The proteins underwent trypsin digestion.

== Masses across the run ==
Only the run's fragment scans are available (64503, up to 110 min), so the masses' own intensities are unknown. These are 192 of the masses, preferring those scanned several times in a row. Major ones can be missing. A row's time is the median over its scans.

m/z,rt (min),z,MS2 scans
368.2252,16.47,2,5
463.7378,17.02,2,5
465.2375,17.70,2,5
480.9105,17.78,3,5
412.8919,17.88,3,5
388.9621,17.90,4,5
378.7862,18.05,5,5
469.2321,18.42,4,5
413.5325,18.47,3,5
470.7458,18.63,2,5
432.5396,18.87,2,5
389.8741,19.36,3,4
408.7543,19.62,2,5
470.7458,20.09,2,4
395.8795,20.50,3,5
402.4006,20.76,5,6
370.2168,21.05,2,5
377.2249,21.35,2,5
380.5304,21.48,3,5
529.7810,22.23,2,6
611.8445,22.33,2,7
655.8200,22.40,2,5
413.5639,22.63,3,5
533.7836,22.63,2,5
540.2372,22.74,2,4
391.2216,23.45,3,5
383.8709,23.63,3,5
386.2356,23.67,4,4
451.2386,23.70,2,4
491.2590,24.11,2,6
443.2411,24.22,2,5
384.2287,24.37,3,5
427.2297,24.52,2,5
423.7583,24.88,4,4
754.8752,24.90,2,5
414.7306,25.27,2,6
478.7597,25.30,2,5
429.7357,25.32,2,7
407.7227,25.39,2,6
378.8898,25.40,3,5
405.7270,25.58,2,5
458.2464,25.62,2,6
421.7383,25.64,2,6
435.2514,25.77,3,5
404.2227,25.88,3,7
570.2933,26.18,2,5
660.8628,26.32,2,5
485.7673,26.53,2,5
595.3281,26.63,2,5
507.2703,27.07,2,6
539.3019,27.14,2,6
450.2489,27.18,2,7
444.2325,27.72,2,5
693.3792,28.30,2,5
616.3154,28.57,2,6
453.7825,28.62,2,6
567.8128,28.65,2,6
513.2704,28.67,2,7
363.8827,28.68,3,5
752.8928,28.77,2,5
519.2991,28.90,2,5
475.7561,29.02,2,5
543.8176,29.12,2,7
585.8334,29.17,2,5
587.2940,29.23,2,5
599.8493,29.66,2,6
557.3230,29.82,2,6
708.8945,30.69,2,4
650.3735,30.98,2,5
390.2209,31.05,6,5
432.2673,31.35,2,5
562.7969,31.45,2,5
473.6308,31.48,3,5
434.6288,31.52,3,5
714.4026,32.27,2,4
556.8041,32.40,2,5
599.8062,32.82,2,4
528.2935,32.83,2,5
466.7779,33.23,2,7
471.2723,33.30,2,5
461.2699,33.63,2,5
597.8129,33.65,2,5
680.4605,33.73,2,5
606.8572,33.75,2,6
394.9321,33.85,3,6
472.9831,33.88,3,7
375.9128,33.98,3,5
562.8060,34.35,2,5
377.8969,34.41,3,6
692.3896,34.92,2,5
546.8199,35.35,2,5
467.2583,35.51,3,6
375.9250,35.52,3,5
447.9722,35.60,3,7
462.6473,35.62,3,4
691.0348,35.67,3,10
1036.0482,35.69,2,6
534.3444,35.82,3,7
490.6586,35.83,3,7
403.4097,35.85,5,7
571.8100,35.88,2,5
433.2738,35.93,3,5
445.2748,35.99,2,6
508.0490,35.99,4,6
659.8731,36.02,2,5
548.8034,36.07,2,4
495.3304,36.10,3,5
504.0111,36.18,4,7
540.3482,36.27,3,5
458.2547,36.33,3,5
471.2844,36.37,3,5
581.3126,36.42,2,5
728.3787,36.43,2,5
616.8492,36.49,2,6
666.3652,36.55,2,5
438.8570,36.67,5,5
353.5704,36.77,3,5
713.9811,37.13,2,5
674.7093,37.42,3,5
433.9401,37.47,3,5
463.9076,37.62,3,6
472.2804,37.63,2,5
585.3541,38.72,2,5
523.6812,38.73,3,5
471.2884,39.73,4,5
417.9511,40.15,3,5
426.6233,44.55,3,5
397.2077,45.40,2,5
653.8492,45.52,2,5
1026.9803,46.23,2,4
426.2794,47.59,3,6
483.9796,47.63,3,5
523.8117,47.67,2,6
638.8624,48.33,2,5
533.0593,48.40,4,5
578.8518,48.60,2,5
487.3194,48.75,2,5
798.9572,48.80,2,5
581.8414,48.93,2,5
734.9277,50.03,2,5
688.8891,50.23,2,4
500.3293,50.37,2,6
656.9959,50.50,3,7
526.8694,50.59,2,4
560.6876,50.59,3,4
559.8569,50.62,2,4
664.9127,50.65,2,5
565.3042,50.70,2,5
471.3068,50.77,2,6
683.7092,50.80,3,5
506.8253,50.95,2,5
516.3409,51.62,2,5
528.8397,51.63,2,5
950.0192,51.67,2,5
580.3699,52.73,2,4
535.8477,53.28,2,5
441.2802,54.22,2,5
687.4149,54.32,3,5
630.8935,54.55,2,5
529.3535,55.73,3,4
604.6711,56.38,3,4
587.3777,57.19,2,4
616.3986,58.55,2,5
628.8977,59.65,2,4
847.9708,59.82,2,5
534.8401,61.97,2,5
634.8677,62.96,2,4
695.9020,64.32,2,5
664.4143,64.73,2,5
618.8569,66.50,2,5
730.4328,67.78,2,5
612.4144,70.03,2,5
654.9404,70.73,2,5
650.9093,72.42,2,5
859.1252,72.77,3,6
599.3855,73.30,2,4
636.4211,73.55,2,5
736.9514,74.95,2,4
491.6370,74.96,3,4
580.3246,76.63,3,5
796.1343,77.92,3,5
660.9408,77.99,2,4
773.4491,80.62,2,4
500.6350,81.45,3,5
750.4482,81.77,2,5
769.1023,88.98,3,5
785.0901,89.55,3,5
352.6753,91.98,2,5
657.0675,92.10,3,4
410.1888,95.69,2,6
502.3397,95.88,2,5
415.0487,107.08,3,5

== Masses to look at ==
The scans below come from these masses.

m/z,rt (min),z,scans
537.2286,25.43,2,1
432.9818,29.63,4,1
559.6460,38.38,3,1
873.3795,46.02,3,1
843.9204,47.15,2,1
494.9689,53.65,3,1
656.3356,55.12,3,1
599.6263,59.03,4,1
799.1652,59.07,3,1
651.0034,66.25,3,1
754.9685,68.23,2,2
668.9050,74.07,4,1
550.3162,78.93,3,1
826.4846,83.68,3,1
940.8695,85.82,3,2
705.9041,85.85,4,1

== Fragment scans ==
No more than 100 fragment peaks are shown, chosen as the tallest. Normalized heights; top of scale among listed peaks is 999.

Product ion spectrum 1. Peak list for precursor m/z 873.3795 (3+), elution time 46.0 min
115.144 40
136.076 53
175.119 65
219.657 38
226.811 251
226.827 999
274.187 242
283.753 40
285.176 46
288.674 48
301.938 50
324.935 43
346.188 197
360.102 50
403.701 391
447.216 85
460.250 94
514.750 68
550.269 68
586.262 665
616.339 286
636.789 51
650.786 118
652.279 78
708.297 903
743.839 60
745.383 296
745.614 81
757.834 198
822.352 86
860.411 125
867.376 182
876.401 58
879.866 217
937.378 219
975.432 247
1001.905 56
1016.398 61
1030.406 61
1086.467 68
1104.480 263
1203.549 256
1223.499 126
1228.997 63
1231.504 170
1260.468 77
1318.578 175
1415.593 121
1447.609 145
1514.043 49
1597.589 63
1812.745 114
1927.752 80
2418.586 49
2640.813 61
Sequences that fit:
  [+304.2071]-RDDDSYDEDVEDDEGVGEVR: high
Marked peaks: {"imm(Y)": 136.076, "y1": 175.119, "y2": 274.187, "b2^2": 288.674, "b3^2": 346.188, "int. DED": 360.102, "b4^2": 403.701, "b5^2": 447.216, "y4": 460.250, "b7^2": 586.262, "y6": 616.339, "b8^2": 650.786, "b9^2": 708.297, "y7": 745.383, "b10^2": 757.834, "b11^2": 822.352, "y8": 860.411, "precursor-H2O^3": 867.376, "b5-NH3": 876.401, "b12^2": 879.866, "b13^2": 937.378, "y9": 975.432, "b14^2": 1001.905, "b15^2": 1030.406, "y10-H2O": 1086.467, "y10": 1104.480, "y11": 1203.549, "y12": 1318.578, "b9": 1415.593, "y13": 1447.609, "y16": 1812.745, "y17": 1927.752}

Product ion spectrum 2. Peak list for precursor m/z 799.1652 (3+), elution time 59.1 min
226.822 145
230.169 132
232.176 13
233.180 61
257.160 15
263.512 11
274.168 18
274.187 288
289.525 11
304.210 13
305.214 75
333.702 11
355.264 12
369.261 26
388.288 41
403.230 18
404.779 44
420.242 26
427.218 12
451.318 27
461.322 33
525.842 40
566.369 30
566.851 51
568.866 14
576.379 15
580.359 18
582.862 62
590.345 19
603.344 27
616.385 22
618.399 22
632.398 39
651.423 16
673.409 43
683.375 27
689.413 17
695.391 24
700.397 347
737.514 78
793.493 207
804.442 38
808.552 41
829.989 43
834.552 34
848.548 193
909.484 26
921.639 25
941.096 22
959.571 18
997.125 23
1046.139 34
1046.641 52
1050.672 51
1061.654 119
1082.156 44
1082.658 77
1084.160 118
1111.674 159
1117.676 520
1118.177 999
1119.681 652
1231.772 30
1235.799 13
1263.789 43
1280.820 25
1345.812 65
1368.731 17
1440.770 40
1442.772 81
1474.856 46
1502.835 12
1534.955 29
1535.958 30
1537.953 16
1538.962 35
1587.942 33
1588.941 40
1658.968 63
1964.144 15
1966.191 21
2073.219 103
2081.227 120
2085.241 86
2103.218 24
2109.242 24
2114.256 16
Sequences that fit:
  [+304.2071]-K[+304.2071]ALENVK[+304.2071]PSIEVR: high
Marked peaks: {"y2-NH3": 257.160, "y2": 274.187, "intact tag": 305.214, "b1^2": 369.261, "y3": 403.230, "b2^2": 404.779, "int. PSIE": 427.218, "b3^2": 461.322, "b4^2": 525.842, "y7^2": 566.851, "b5^2": 582.862, "y5": 603.344, "y8^2": 616.385, "b6^2": 632.398, "y9^2": 673.409, "y6-NH3": 683.375, "y6": 700.397, "b1": 737.514, "precursor-NH3^3": 793.493, "b2": 808.552, "y12^2": 829.989, "b7^2": 848.548, "b3": 921.639, "b10^2": 997.125, "b4": 1050.672, "b11^2": 1061.654, "y8": 1231.772, "a6": 1235.799, "b6": 1263.789, "y9": 1345.812, "y10": 1474.856, "y11": 1587.942, "y11 isotope": 1588.941, "y12": 1658.968}
Likely co-fragmented peptide: [+304.2071]-DGLVDVDEK[+304.2071] (2+, m/z 799.45): y1 451.318, y2 580.359, b3 590.345, b4 689.413, y3 695.391, b5 804.442, y5 909.484

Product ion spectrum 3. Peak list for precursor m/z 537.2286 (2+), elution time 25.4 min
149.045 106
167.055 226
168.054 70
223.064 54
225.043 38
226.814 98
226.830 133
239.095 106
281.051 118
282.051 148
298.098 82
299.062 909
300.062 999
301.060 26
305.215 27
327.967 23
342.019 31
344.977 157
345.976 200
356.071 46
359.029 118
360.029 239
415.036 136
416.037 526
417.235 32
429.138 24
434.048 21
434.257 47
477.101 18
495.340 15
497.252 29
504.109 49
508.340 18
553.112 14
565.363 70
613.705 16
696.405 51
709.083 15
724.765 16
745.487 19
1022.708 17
Sequences that fit: none found

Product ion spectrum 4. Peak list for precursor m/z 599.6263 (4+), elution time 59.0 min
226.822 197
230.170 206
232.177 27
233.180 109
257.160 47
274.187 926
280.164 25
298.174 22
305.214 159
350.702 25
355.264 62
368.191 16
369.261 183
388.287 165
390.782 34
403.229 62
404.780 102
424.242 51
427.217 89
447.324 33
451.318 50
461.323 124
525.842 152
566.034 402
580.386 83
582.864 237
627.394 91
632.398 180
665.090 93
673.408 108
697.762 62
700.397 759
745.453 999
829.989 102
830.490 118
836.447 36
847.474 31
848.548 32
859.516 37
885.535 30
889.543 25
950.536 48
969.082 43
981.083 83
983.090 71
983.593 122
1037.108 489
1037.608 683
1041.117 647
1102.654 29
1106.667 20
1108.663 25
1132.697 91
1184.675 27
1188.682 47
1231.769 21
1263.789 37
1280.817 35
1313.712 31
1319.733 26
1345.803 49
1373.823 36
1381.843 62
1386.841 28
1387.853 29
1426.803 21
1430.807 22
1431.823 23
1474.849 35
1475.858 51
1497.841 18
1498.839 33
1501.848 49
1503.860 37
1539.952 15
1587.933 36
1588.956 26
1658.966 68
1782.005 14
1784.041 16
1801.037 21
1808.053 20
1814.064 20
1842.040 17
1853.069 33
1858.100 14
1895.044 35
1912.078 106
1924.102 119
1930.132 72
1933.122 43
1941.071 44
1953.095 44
Same neutral mass as scan 2, in a different charge state and at about the same time. Shared peaks include scan 2's y6, y8, y9, y9^2, y10, y11, y12 and y12^2.
Sequences that fit:
  [+304.2071]-K[+304.2071]ALENVK[+304.2071]PSIEVR: high
Marked peaks: {"y2-NH3": 257.160, "y2": 274.187, "int. PSI-H2O": 280.164, "int. PSI": 298.174, "intact tag": 305.214, "y6^2": 350.702, "b1^2": 369.261, "y3": 403.229, "b2^2": 404.780, "int. PSIE": 427.217, "b3^2": 461.323, "b4^2": 525.842, "b7^3": 566.034, "b5^2": 582.864, "b9^3": 627.394, "b6^2": 632.398, "b10^3": 665.090, "y9^2": 673.408, "y6": 700.397, "y12^2": 829.989, "y12^2 isotope": 830.490, "b7^2": 848.548, "y7": 1132.697, "y8": 1231.769, "b6": 1263.789, "y9": 1345.803, "y10": 1474.849, "y10 isotope": 1475.858, "y11": 1587.933, "y12": 1658.966}

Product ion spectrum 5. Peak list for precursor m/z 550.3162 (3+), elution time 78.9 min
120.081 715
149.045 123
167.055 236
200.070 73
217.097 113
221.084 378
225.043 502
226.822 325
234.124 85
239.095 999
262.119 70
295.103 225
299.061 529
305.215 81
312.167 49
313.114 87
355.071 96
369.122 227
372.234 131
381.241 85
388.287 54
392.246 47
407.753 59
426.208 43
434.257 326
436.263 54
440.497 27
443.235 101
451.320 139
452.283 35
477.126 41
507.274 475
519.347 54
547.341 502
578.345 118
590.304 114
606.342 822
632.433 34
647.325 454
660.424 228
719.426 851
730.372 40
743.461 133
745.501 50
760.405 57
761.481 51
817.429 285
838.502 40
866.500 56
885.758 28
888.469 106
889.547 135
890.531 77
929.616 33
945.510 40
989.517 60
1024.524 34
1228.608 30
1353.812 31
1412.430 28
Sequences that fit:
  [+304.2071]-ELLTAGLGFNGPR: high
Marked peaks: {"imm(F)": 120.081, "intact tag": 305.215, "y3-NH3": 312.167, "y4-NH3": 426.208, "b1": 434.257, "y4": 443.235, "a2": 519.347, "b2": 547.341, "y5": 590.304, "a3": 632.433, "y6": 647.325, "b3": 660.424, "b4-H2O": 743.461, "y7": 760.405, "y8": 817.429, "y9": 888.469, "y10": 989.517}

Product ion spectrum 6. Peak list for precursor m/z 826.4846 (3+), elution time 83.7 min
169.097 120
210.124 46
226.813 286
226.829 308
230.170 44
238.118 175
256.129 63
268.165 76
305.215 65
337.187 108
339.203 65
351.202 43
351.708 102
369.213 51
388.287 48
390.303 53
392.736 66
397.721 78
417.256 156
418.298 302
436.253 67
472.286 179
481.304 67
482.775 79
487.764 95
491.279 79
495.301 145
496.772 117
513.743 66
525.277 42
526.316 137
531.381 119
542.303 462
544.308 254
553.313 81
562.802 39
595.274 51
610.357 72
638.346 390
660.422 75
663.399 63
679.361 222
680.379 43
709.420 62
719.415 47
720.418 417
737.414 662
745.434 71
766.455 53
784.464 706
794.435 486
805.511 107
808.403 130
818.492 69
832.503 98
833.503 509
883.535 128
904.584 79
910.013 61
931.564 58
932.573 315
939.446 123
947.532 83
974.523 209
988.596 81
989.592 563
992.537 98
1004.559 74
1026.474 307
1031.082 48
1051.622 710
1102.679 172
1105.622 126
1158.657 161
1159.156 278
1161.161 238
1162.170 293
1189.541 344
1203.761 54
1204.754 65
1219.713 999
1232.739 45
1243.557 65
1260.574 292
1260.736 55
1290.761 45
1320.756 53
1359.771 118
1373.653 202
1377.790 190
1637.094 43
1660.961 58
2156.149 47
Sequences that fit:
  [+304.2071]-LLESAEGQAAWLK[+304.2071]PLSR: fairly high
Marked peaks: {"intact tag": 305.215, "a1": 390.303, "b1": 418.298, "y4": 472.286, "b2": 531.381, "b3": 660.422, "b5": 818.492, "y5": 904.584, "b6": 947.532, "b7": 1004.559, "y7": 1203.761, "y7 isotope": 1204.754}
Likely co-fragmented peptide: [+304.2071]-DAFVGPTLIAYSMEHPGAAAR (3+, m/z 826.76): b2 491.279, y6 542.303, b3 638.346, y7 679.361, b4 737.414, b5 794.435, y8 808.403, y9 939.446, b7 992.537, y10 1026.474, b8 1105.622, y11 1189.541, y12 1260.574, y13 1373.653

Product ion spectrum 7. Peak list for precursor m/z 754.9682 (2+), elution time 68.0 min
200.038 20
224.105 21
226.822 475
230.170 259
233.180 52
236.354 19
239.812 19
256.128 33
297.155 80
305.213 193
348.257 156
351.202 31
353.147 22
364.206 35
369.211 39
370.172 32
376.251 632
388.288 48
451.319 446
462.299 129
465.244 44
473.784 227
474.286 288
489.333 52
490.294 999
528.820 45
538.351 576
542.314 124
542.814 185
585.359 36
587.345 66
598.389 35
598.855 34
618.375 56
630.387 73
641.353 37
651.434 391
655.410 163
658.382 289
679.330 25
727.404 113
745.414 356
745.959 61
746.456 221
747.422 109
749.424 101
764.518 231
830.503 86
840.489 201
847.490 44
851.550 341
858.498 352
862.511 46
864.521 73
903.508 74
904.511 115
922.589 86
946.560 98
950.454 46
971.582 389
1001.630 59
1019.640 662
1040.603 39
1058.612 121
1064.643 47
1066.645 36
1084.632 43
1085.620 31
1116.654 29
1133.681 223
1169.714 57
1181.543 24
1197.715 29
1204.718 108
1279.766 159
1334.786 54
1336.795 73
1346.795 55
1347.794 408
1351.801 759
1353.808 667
Sequences that fit:
  [+304.2071]-ANPASLLSK[+304.2071]: high
Marked peaks: {"int. PAS": 256.128, "intact tag": 305.213, "a1": 348.257, "int. PASL": 369.211, "int. NPAS": 370.172, "b1": 376.251, "y1": 451.319, "a2": 462.299, "b2": 490.294, "y2": 538.351, "b3": 587.345, "a4": 630.387, "b4-NH3": 641.353, "y3": 651.434, "b4": 658.382, "b5-H2O": 727.404, "b5": 745.414, "precursor-H2O^2": 745.959, "precursor-NH3^2": 746.456, "y4": 764.518, "a6": 830.503, "b6-H2O": 840.489, "y5": 851.550, "b6": 858.498, "y6": 922.589, "b7": 971.582, "y7-H2O": 1001.630, "y7": 1019.640, "b8-H2O": 1040.603, "b8": 1058.612, "y8-NH3": 1116.654, "y8": 1133.681}

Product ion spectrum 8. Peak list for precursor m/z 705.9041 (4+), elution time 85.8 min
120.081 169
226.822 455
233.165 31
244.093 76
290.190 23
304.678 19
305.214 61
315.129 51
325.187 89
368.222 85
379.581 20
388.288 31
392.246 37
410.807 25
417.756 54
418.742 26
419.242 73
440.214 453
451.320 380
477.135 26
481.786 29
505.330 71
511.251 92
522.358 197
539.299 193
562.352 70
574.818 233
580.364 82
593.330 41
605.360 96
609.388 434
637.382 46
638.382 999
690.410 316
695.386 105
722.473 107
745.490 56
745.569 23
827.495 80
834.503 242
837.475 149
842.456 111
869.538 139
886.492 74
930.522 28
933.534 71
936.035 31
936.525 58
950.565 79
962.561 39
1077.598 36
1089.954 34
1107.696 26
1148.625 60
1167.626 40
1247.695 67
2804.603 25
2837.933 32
Sequences that fit:
  [+304.2071]-SIGQFLVGK[+304.2071]DPDIFDEK[+304.2071]: high
Marked peaks: {"imm(F)": 120.081, "intact tag": 305.214, "b1": 392.246, "y1": 451.320, "b2": 505.330, "b3": 562.352, "y2": 580.364, "int. GK[+304.2071]D": 605.360, "b4": 690.410, "y3": 695.386, "b10^2": 827.495, "b5": 837.475, "y4": 842.456, "y10^2": 886.492, "b12^2": 933.534, "b6": 950.565, "y7": 1167.626}
Likely co-fragmented peptide: [+304.2071]-SFVPVQDAVFLSAK[+304.2071] (3+, m/z 706.08): y2 522.358, y3 609.388, b3 638.382, y4 722.473, b5 834.503, y5 869.538, b6 962.561, b8 1148.625, b9 1247.695

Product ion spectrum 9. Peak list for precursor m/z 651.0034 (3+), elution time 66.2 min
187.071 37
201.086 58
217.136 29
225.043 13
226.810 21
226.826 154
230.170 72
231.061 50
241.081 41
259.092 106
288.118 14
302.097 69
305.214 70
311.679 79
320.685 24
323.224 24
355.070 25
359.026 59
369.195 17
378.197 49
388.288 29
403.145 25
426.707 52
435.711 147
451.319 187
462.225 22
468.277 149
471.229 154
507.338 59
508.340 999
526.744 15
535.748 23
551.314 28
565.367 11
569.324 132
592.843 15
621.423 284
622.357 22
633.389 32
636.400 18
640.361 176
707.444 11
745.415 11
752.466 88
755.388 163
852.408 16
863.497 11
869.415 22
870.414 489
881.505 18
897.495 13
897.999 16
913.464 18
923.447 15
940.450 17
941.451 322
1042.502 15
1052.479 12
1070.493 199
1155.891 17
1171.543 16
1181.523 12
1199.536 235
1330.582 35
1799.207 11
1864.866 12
Sequences that fit:
  [+304.2071]-YTADDAEEMIGK[+304.2071]: high
Marked peaks: {"int. AD": 187.071, "int. AE": 201.086, "int. DD": 231.061, "int. EE-H2O": 241.081, "int. EE": 259.092, "int. TAD": 288.118, "int. ADD": 302.097, "intact tag": 305.214, "int. TADD": 403.145, "y1": 451.319, "b1": 468.277, "y2": 508.340, "b2-H2O": 551.314, "b2": 569.324, "y3": 621.423, "b3": 640.361, "y4": 752.466, "b4": 755.388, "b5-H2O": 852.408, "y5-H2O": 863.497, "b5": 870.414, "y5": 881.505, "b6-H2O": 923.447, "b6": 941.451, "a7": 1042.502, "b7-H2O": 1052.479, "b7": 1070.493, "a8": 1171.543, "b8-H2O": 1181.523, "b8": 1199.536, "b9": 1330.582}

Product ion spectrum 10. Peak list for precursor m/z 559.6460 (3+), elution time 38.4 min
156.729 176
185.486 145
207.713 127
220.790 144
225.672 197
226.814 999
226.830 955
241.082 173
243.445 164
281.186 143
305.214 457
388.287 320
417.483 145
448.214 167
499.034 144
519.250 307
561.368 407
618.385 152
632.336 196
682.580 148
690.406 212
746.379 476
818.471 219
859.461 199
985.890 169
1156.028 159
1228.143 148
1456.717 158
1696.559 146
Sequences that fit:
  K[+304.2071]QEQINLASGER: high
Marked peaks: {"b2^2": 281.186, "intact tag": 305.214, "y4": 448.214, "y5": 519.250, "b2": 561.368, "y6": 632.336, "b3": 690.406, "y7": 746.379, "b4": 818.471, "y8": 859.461}

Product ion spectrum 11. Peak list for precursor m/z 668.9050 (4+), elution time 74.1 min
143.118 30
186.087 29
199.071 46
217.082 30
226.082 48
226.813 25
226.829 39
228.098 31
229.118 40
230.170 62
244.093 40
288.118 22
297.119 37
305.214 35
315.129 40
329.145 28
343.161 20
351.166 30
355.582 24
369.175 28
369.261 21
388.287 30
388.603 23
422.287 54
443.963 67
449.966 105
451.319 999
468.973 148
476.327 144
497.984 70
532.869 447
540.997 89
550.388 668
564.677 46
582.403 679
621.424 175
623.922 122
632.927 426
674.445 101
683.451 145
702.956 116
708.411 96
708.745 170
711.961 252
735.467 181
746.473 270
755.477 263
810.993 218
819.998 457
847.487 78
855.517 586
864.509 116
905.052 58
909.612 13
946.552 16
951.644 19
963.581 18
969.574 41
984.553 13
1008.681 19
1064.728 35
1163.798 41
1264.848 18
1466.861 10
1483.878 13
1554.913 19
Sequences that fit:
  [+304.2071]-K[+304.2071]TLLVTTGSEAVENAVK[+304.2071]: high
Marked peaks: {"int. NA": 186.087, "int. SE-H2O": 199.071, "int. SE": 217.082, "int. EN-H2O": 226.082, "int. VE": 229.118, "int. EN": 244.093, "int. SEA": 288.118, "int. ENA-H2O": 297.119, "intact tag": 305.214, "int. ENA": 315.129, "int. VEN": 343.161, "b1^2": 369.261, "y1": 451.319, "b3^2": 476.327, "b4^2": 532.869, "y2": 550.388, "b5^2": 582.403, "y3": 621.424, "b6-H2O^2": 623.922, "b6^2": 632.927, "b7-H2O^2": 674.445, "b7^2": 683.451, "b8-H2O^2": 702.956, "b8^2": 711.961, "y4": 735.467, "b9-H2O^2": 746.473, "b9^2": 755.477, "b10-H2O^2": 810.993, "b10^2": 819.998, "y5-NH3": 847.487, "b11^2": 855.517, "y5": 864.509, "b12^2": 905.052, "y6-NH3": 946.552, "b3": 951.644, "y6": 963.581, "b13^2": 969.574, "b4": 1064.728, "b5": 1163.798, "b6": 1264.848}

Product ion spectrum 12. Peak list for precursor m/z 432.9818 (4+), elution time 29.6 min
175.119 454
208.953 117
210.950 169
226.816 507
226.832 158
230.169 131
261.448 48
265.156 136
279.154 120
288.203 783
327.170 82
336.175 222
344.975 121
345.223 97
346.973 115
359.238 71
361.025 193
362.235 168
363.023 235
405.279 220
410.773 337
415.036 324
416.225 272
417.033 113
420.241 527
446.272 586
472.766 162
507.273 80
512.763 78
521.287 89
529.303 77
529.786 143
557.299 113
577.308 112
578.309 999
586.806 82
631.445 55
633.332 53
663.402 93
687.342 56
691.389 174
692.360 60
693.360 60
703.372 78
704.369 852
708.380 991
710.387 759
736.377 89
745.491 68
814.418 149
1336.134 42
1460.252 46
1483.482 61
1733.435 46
Sequences that fit:
  [+304.2071]-DHNNLGSNELRR: high
Marked peaks: {"y1": 175.119, "b2^2": 279.154, "b3-H2O^2": 327.170, "b3^2": 336.175, "y7^2": 416.225, "b1": 420.241, "y8^2": 472.766, "b7-H2O^2": 512.763, "a2": 529.303, "y9^2": 529.786, "b2": 557.299, "y10^2": 586.806, "y7-NH3": 814.418}

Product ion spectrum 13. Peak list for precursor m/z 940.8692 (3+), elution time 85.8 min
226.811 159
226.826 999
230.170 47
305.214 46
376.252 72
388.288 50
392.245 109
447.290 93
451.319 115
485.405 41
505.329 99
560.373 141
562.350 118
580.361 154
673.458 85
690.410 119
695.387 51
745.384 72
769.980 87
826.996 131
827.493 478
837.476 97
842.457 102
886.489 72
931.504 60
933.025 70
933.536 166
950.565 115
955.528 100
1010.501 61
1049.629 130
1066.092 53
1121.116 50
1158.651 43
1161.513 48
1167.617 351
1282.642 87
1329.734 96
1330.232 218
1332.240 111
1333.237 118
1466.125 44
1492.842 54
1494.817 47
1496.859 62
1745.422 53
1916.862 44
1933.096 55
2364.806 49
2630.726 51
The same neutral mass as scan 8, in a different charge state and at about the same time. Recurring here: that scan's b10^2, b12^2, y1, y2, y3, y4, y7 and y10^2.
Sequences that fit:
  [+304.2071]-SIGQFLVGK[+304.2071]DPDIFDEK[+304.2071]: high
Marked peaks: {"intact tag": 305.214, "b1": 392.245, "y1": 451.319, "b2": 505.329, "b3": 562.350, "y2": 580.361, "b4": 690.410, "y3": 695.387, "b9^2": 769.980, "b10^2": 827.493, "b5": 837.476, "y4": 842.457, "y10^2": 886.489, "b12^2": 933.536, "b6": 950.565, "b7": 1049.629, "y13^2": 1066.092, "b15^2": 1121.116, "y7": 1167.617, "y8": 1282.642}

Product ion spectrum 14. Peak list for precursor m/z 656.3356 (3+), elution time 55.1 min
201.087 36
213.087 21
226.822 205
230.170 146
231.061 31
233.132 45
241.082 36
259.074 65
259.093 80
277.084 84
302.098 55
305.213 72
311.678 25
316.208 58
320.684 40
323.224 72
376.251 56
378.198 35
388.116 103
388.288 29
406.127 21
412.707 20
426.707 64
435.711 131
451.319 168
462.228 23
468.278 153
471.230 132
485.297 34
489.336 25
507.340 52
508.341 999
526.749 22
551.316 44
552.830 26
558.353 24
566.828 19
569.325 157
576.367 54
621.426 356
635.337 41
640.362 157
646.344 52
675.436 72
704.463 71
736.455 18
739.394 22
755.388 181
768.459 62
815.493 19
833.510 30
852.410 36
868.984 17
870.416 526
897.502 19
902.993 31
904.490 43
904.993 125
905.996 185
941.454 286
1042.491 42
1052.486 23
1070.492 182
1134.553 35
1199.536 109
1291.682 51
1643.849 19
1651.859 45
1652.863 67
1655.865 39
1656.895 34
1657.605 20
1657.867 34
Against scan 9, the neutral mass is about 16.00 Da heavier. Recurring here: that scan's b4, b5, b6, b7, b8, y1, y2 and y3. Moved by the same mass: scan 9's y4 to 768.459, y5 to 897.502.
Sequences that fit:
  [+304.2071]-YTADDAEEM[+15.9949]IGK[+304.2071]: high
Marked peaks: {"int. AE": 201.087, "int. DD": 231.061, "int. EE-H2O": 241.082, "int. EM[+15.9949]-H2O": 259.074, "int. EE": 259.093, "int. EM[+15.9949]": 277.084, "int. ADD": 302.098, "intact tag": 305.213, "int. EEM[+15.9949]-H2O": 388.116, "int. EEM[+15.9949]": 406.127, "y1": 451.319, "b1": 468.278, "y2": 508.341, "b2-H2O": 551.316, "b2": 569.325, "y3": 621.426, "b3": 640.362, "y4-CH4SO": 704.463, "b4": 755.388, "y4": 768.459, "y5-CH4SO": 833.510, "b5-H2O": 852.410, "b5": 870.416, "y5": 897.502, "b6": 941.454, "b7-H2O": 1052.486, "b7": 1070.492, "b8": 1199.536}

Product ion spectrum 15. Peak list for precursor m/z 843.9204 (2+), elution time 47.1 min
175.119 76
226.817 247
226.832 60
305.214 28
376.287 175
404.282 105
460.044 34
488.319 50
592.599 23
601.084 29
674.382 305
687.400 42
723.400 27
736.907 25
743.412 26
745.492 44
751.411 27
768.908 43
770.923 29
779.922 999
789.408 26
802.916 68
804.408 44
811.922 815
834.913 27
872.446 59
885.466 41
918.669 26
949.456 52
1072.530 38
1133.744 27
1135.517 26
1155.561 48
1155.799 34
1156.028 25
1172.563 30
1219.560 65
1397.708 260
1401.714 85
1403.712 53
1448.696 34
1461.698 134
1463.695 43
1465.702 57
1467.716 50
Sequences that fit:
  [+304.2071]-VM[+15.9949]AEM[+15.9949]DGETIVR: high
Marked peaks: {"y1": 175.119, "intact tag": 305.214, "a1": 376.287, "b1": 404.282, "y4": 488.319, "y6": 674.382, "b4-CH4SO": 687.400, "y7": 789.408, "precursor-CH4SO^2": 811.922, "precursor-H2O^2": 834.913, "y8-CH4SO": 872.446, "b6-CH4SO": 949.456, "y10-CH4SO": 1072.530, "y11-CH4SO": 1219.560}

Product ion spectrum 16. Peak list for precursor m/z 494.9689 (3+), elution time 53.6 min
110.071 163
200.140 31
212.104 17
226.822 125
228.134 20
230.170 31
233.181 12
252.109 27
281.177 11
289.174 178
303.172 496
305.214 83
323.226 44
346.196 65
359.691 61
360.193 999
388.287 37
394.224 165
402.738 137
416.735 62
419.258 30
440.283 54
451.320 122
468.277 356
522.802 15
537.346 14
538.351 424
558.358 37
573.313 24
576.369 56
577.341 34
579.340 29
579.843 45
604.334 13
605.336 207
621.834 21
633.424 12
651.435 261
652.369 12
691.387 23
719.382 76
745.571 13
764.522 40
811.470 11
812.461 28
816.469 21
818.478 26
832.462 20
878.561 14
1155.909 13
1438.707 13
Sequences that fit:
  [+304.2071]-YHNILSK[+304.2071]: high
Marked peaks: {"imm(H)": 110.071, "int. NI-CO": 200.140, "int. NI": 228.134, "int. HN": 252.109, "b2^2": 303.172, "intact tag": 305.214, "b3^2": 360.193, "b4^2": 416.735, "a1": 440.283, "y1": 451.320, "b1": 468.277, "y2": 538.351, "a2": 577.341, "b2": 605.336, "y3-H2O": 633.424, "y3": 651.435, "a3": 691.387, "b3": 719.382, "y4": 764.522, "b4": 832.462, "y5": 878.561}

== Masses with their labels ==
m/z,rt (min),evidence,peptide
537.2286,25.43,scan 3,no label
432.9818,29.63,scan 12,[+304.2071]-DHNNLGSNELRR
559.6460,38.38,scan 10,K[+304.2071]QEQINLASGER
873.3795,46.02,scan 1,[+304.2071]-RDDDSYDEDVEDDEGVGEVR
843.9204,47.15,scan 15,[+304.2071]-VM[+15.9949]AEM[+15.9949]DGETIVR
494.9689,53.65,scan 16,[+304.2071]-YHNILSK[+304.2071]
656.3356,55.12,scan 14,[+304.2071]-YTADDAEEM[+15.9949]IGK[+304.2071]
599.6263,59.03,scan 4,[+304.2071]-K[+304.2071]ALENVK[+304.2071]PSIEVR
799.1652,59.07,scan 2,[+304.2071]-K[+304.2071]ALENVK[+304.2071]PSIEVR
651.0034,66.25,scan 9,[+304.2071]-YTADDAEEMIGK[+304.2071]
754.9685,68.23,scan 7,[+304.2071]-ANPASLLSK[+304.2071]
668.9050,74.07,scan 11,[+304.2071]-K[+304.2071]TLLVTTGSEAVENAVK[+304.2071]
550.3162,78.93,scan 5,[+304.2071]-ELLTAGLGFNGPR
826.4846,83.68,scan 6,[+304.2071]-LLESAEGQAAWLK[+304.2071]PLSR
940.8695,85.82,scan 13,[+304.2071]-SIGQFLVGK[+304.2071]DPDIFDEK[+304.2071]
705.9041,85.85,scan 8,[+304.2071]-SIGQFLVGK[+304.2071]DPDIFDEK[+304.2071]